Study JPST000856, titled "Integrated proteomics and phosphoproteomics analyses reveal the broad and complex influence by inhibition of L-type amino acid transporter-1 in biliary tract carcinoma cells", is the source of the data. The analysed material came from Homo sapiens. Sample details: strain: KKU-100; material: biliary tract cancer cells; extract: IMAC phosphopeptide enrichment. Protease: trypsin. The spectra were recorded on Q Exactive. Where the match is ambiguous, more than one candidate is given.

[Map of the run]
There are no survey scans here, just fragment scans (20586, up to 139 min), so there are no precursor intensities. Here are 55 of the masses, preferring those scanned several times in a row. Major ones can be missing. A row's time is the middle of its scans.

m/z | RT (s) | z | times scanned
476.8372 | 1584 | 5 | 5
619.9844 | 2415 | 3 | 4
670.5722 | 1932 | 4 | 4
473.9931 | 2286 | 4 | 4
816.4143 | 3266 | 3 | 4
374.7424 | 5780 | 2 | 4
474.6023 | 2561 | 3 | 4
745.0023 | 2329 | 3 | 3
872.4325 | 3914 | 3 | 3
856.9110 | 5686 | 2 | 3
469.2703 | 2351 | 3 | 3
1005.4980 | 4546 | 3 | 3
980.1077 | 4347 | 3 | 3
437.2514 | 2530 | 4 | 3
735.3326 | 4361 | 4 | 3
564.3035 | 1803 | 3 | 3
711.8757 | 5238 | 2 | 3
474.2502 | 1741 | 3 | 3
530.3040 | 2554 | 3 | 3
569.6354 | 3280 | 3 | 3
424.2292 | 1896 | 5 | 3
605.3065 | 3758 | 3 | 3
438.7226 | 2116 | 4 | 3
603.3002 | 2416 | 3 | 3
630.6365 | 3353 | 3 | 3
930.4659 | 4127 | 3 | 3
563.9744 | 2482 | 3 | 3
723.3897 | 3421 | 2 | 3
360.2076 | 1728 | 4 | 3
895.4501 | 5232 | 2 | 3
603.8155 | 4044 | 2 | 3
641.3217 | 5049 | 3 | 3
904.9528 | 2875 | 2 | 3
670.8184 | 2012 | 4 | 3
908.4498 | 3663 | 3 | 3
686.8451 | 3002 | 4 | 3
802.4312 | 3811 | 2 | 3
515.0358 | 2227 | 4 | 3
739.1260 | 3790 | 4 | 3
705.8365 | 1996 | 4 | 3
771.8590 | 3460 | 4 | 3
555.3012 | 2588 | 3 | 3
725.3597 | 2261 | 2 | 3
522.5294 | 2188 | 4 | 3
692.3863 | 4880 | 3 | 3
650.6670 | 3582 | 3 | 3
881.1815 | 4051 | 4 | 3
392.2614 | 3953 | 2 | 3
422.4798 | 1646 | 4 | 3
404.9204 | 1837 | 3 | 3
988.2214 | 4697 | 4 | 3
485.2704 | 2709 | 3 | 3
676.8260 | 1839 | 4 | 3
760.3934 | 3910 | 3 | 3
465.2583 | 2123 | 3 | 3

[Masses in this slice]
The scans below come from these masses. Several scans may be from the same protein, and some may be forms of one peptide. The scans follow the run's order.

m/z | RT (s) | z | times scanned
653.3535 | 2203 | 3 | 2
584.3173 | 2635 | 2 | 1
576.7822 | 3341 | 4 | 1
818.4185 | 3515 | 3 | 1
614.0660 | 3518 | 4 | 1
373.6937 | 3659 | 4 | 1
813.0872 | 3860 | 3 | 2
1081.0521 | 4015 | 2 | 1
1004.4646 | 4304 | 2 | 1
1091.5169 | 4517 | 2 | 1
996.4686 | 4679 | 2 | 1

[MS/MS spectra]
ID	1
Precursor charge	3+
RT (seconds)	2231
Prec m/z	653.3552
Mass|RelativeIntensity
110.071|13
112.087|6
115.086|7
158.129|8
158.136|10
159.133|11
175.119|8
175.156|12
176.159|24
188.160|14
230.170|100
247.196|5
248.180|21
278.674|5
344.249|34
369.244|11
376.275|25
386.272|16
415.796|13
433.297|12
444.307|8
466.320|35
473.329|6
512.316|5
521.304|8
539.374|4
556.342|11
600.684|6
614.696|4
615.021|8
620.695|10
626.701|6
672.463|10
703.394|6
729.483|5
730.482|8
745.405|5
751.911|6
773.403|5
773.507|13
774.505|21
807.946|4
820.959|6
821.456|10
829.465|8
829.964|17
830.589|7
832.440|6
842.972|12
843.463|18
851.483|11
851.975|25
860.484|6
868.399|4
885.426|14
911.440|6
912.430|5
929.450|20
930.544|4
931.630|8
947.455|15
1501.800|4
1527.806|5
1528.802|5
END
Fragment annotation:
376.275  y1
830.589  y3
415.796  y3++
931.630  y4
466.320  y4++
386.272  b1
556.342  b3-H3PO4
278.674  b3-H3PO4++
929.450  b6-H3PO4
620.695  prec-H3PO4+++
112.087  Imm-R-NH3
230.170  cleaved tag
Best hit: (+229.16)-RTS(+79.97)EEDTPK(+229.16)K(+229.16) 0.55; else (+229.16)-RTSEEDT(+79.97)PK(+229.16)K(+229.16) 0.30; else (+229.16)-RT(+79.97)SEEDTPK(+229.16)K(+229.16) 0.15

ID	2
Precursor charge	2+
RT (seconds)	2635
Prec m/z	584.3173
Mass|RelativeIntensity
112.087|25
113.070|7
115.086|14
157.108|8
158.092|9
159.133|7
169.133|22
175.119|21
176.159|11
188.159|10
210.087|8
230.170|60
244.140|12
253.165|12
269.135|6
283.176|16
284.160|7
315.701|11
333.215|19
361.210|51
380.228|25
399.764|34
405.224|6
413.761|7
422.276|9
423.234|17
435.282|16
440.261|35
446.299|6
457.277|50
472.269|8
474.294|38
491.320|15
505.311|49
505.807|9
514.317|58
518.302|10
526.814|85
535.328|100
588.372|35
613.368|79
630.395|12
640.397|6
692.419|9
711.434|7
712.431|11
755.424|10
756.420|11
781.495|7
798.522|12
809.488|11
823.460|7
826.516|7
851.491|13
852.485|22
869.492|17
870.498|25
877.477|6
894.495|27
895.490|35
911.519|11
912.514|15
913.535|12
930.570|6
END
Fragment annotation:
175.119  y1
361.210  b1
474.294  b2
630.395  b3
826.516  b5
413.761  b5++
157.108  y1-H2O
158.092  y1-NH3
244.140  y2-H3PO4
440.261  y4-H3PO4
613.368  b3-NH3
809.488  b5-NH3
333.215  a1
446.299  a2
798.522  a5
535.328  prec-H3PO4++
112.087  Imm-R-NH3
230.170  cleaved tag
Best hit: (+229.16)-MLRPVS(+79.97)R 0.99

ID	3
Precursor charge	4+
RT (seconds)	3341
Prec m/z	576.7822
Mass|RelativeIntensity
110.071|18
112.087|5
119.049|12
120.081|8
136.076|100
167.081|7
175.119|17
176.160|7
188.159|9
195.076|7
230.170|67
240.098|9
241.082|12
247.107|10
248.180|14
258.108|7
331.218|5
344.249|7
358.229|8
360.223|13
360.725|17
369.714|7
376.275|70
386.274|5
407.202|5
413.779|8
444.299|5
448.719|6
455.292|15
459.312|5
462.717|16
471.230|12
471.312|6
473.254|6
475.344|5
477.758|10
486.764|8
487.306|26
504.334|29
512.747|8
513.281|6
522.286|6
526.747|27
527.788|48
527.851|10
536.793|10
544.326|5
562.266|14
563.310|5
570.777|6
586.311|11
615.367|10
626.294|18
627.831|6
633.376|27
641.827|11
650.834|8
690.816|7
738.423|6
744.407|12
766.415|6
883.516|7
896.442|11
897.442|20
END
Fragment annotation:
376.275  y1
504.334  y2
633.376  y3
386.274  b1
462.717  b5++
526.747  b6++
562.266  b7++
626.294  b8++
690.816  b9++
487.306  y2-NH3
615.367  y3-H2O
744.407  y4-NH3
455.292  b2-H3PO4
477.758  b6-H3PO4++
513.281  b7-H3PO4++
641.827  b9-H3PO4++
240.098  int(QE-H2O)
258.108  int(QE)
112.087  Imm-R-NH3
136.076  Imm-Y
230.170  cleaved tag
Best hit: (+229.16)-RS(+79.97)WGQQAQEYQEQK(+229.16) 0.99

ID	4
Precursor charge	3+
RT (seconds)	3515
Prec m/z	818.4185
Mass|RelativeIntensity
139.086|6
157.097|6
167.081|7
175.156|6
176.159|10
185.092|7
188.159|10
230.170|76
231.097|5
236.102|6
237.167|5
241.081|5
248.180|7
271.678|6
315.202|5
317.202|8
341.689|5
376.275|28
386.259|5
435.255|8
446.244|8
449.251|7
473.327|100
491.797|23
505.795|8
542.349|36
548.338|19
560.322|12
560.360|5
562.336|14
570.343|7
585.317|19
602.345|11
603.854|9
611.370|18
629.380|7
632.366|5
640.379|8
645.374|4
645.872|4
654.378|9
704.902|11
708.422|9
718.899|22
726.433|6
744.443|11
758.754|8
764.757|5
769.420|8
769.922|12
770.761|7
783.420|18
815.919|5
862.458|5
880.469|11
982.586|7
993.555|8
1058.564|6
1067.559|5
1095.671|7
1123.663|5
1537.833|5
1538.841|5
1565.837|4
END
Fragment annotation:
376.275  y1
473.327  y2
237.167  y2++
317.202  b1
446.244  b2
602.345  b3
449.251  b6++
505.795  b7++
1123.663  b8
562.336  b8++
542.349  y3-H3PO4
271.678  y3-H3PO4++
629.380  y4-H3PO4
726.433  y5-H3PO4
585.317  b3-NH3
341.689  b4-NH3++
880.469  b6-NH3
993.555  b7-NH3
1565.837  b12-CH4SO
1095.671  a8
230.170  cleaved tag
Best hit: (+229.16)-SERPPTILM(+15.99)TEEPSS(+79.97)PK(+229.16) 0.60; else (+229.16)-SERPPTILM(+15.99)TEEPS(+79.97)SPK(+229.16) 0.25; else (+229.16)-SERPPTILM(+15.99)T(+79.97)EEPSSPK(+229.16) 0.10

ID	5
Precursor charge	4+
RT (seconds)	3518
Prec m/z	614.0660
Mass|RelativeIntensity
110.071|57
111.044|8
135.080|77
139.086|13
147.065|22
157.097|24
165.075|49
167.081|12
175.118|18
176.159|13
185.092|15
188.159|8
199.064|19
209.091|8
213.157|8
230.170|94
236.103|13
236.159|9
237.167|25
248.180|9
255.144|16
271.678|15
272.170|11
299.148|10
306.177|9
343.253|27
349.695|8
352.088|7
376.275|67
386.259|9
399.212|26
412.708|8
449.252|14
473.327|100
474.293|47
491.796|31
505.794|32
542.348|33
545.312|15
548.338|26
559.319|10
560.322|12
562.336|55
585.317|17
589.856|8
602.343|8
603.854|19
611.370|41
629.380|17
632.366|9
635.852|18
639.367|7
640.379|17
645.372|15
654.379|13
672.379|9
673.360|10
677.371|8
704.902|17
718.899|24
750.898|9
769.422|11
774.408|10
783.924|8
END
Fragment annotation:
376.275  y1
473.327  y2
237.167  y2++
412.708  y5++
602.343  b3
449.252  b6++
505.794  b7++
562.336  b8++
635.852  b9++
750.898  b11++
542.348  y3-H3PO4
271.678  y3-H3PO4++
629.380  y4-H3PO4
585.317  b3-NH3
677.371  b10-H2O++
352.088  int(PSS(+79.97))
673.360  int(PTILM(+15.99)T)
230.170  cleaved tag
Best hit: (+229.16)-SERPPTILM(+15.99)TEEPSS(+79.97)PK(+229.16) 0.98

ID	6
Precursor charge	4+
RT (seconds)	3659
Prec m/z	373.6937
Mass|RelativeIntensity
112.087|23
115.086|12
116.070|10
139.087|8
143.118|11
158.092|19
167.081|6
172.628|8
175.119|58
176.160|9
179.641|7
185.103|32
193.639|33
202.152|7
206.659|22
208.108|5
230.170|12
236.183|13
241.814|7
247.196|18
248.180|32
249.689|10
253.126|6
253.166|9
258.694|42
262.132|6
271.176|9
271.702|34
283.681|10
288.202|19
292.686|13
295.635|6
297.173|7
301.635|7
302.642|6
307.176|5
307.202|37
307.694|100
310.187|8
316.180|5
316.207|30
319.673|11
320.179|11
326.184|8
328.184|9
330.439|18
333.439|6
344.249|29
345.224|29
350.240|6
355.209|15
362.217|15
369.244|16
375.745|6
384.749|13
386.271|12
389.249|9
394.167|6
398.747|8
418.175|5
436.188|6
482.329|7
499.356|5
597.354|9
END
Fragment annotation:
175.119  y1
386.271  b1
193.639  b1++
499.356  b2
307.694  b3++
158.092  y1-NH3
482.329  b2-NH3
597.354  b3-NH3
112.087  Imm-R-NH3
230.170  cleaved tag
Best hit: (+229.16)-RLDT(+79.97)PAPEQR 0.90

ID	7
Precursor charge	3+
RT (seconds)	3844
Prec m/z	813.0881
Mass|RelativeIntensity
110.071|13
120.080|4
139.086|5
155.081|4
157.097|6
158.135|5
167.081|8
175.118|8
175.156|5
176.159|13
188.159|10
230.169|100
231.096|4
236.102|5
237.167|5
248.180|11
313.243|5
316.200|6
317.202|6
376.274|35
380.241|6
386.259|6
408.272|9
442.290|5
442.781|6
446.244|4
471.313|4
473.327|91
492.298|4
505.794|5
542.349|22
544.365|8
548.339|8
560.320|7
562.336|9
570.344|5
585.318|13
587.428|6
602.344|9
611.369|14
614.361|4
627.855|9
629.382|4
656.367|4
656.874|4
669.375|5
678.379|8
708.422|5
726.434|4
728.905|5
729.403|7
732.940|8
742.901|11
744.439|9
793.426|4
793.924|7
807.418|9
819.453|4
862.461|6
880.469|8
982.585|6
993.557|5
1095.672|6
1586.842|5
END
Relative to scan 5, the neutral mass is about 15.99 Da lighter. Shared peaks include that scan's b3, b7++, b8++, y1, y2 and y2++. Moved by the same mass, divided by the ion's charge: scan 5's b9++ to 627.855, b11++ to 742.901.
Fragment annotation:
376.274  y1
473.327  y2
237.167  y2++
317.202  b1
446.244  b2
602.344  b3
505.794  b7++
562.336  b8++
627.855  b9++
678.379  b10++
742.901  b11++
807.418  b12++
542.349  y3-H3PO4
629.382  y4-H3PO4
726.434  y5-H3PO4
585.318  b3-NH3
880.469  b6-NH3
993.557  b7-NH3
669.375  b10-H2O++
231.096  int(TE)
230.169  cleaved tag
Best hit: (+229.16)-SERPPTILMTEEPSS(+79.97)PK(+229.16) 0.95

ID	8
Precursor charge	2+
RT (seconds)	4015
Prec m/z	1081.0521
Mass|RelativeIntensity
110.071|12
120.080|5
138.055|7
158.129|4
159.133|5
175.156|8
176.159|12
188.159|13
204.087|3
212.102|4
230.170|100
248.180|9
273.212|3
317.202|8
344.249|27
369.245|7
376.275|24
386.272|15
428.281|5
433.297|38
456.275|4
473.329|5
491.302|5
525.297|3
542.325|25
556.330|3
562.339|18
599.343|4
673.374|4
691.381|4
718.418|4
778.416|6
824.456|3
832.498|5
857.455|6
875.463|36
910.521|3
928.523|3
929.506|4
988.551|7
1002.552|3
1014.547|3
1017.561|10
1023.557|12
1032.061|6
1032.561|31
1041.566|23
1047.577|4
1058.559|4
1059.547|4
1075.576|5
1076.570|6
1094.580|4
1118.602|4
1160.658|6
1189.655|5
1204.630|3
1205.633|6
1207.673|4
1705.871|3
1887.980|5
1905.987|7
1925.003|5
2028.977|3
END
Fragment annotation:
376.275  y1
433.297  y2
562.339  y3
691.381  y4
778.416  y5
875.463  y6
988.551  y7
1204.630  y9
386.272  b1
673.374  y4-H2O
857.455  y6-H2O
456.275  b2-NH3
542.325  b3-H3PO4
599.343  b4-H3PO4
1075.576  b8-H3PO4
1032.061  prec-H3PO4++
120.080  Imm-F
230.170  cleaved tag
Best hit: (+229.16)-RSS(+79.97)GFISELPSEEGK(+229.16) 0.85; else (+229.16)-RS(+79.97)SGFISELPSEEGK(+229.16) 0.10; else (+229.16)-RSSGFIS(+79.97)ELPSEEGK(+229.16) 0.05

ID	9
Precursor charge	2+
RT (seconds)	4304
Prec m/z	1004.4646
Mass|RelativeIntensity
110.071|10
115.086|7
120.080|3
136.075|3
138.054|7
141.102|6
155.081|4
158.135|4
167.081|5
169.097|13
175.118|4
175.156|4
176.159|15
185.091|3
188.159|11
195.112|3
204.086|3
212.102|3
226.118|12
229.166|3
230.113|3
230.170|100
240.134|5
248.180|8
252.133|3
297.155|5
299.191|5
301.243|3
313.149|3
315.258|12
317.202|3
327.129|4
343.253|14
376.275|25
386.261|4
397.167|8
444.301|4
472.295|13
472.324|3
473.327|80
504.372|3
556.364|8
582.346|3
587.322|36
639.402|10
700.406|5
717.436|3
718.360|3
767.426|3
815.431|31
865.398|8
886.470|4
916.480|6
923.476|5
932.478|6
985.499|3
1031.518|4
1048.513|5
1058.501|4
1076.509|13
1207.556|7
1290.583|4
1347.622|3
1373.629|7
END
Fragment annotation:
376.275  y1
473.327  y2
343.253  b1
472.295  b2
587.322  b3
700.406  b4
815.431  b5
916.480  b6
1076.509  b7
1207.556  b8
556.364  y3-H3PO4
1058.501  b7-H2O
1290.583  b9-CH4SO
315.258  a1
444.301  a2
1048.513  a7
230.170  cleaved tag
Best hit: (+229.16)-LEDLDTC(+57.02)MM(+15.99)T(+79.97)PK(+229.16) 0.90; else (+229.16)-LEDLDTC(+57.02)M(+15.99)MT(+79.97)PK(+229.16) 0.05

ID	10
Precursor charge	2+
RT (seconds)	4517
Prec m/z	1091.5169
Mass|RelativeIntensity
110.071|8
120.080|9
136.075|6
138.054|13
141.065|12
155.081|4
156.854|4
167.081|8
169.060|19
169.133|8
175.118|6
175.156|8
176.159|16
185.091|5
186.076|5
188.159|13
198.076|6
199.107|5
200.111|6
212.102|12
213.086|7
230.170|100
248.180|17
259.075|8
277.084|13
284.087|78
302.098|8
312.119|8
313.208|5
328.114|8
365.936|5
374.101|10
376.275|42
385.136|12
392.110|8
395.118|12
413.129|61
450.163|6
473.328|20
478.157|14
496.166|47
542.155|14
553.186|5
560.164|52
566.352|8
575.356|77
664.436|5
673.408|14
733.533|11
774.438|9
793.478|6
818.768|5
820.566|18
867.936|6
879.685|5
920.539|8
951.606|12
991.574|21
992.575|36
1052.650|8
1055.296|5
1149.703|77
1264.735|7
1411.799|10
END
Fragment annotation:
376.275  y1
733.533  y2
820.566  y3
951.606  y4
1052.650  y5
1149.703  y6
1264.735  y7
1411.799  y8
169.060  b2-H3PO4
284.087  b3-H3PO4
413.129  b4-H3PO4
560.164  b5-H3PO4
302.098  int(GDE)
374.101  int(DEM(+15.99)-H2O)
392.110  int(DEM(+15.99))
774.438  int(PTMSK(+229.16))
120.080  Imm-F
230.170  cleaved tag
Best hit: (+42.01)-S(+79.97)GDEM(+15.99)IFDPTMSK(+229.16)K(+229.16) 0.99

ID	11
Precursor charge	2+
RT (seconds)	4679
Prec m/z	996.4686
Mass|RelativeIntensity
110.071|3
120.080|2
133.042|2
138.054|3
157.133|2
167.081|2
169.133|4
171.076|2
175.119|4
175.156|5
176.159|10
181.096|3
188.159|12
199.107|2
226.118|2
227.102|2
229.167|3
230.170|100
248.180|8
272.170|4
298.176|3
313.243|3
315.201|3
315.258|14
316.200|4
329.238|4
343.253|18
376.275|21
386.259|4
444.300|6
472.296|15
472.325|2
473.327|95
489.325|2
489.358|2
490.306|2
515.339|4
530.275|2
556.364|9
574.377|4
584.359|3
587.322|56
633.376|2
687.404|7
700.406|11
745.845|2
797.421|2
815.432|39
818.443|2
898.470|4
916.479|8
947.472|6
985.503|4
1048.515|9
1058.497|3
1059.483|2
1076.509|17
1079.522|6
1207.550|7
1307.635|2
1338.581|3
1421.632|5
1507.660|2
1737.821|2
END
Against scan 9, the neutral mass is about 15.99 Da lighter. The peaks in common include scan 9's b3, b4, b5, b6, b7, b8, y1 and y2.
Fragment annotation:
376.275  y1
473.327  y2
343.253  b1
472.296  b2
587.322  b3
700.406  b4
815.432  b5
916.479  b6
1076.509  b7
1207.550  b8
1338.581  b9
556.364  y3-H3PO4
687.404  y4-H3PO4
818.443  y5-H3PO4
1079.522  y7-H3PO4
1307.635  y9-H3PO4
797.421  b5-H2O
898.470  b6-H2O
1058.497  b7-H2O
1421.632  b10-H3PO4
315.258  a1
444.300  a2
1048.515  a7
947.472  prec-H3PO4++
133.042  Imm-C(cam)
230.170  cleaved tag
Best hit: (+229.16)-LEDLDTC(+57.02)MMT(+79.97)PK(+229.16) 0.99

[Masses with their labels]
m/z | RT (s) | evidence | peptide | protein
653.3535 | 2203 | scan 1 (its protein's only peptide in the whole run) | (+229.16)-RTS(+79.97)EEDTPK(+229.16)K(+229.16) (site uncertain) | ING5 (rests on one peptide)
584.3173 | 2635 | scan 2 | (+229.16)-MLRPVS(+79.97)R | CARMIL1
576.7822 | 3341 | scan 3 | (+229.16)-RS(+79.97)WGQQAQEYQEQK(+229.16) | CARMIL1
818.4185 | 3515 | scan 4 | (+229.16)-SERPPTILM(+15.99)TEEPSS(+79.97)PK(+229.16) (site uncertain) | CARMIL1
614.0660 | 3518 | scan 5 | (+229.16)-SERPPTILM(+15.99)TEEPSS(+79.97)PK(+229.16) | CARMIL1
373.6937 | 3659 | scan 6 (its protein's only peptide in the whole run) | (+229.16)-RLDT(+79.97)PAPEQR | RNF224 (rests on one peptide)
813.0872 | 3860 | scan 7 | (+229.16)-SERPPTILMTEEPSS(+79.97)PK(+229.16) | CARMIL1
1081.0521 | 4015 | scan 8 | (+229.16)-RSS(+79.97)GFISELPSEEGK(+229.16) (site uncertain) | CARMIL1
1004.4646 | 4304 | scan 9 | (+229.16)-LEDLDTC(+57.02)MM(+15.99)T(+79.97)PK(+229.16) (site uncertain) | CARMIL1
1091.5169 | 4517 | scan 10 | (+42.01)-S(+79.97)GDEM(+15.99)IFDPTMSK(+229.16)K(+229.16) | EIF2S2
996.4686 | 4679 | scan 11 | (+229.16)-LEDLDTC(+57.02)MMT(+79.97)PK(+229.16) | CARMIL1

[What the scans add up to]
- Scans 2, 3, 4, 5, 7, 8, 9 and 11: 5 peptides of F-actin-uncapping protein LRRC16A (CARMIL1, Q5VZK9). These scans cover residues 907-918, 928-934, 966-980, 1080-1096 and 1330-1343 of its 1371 residues.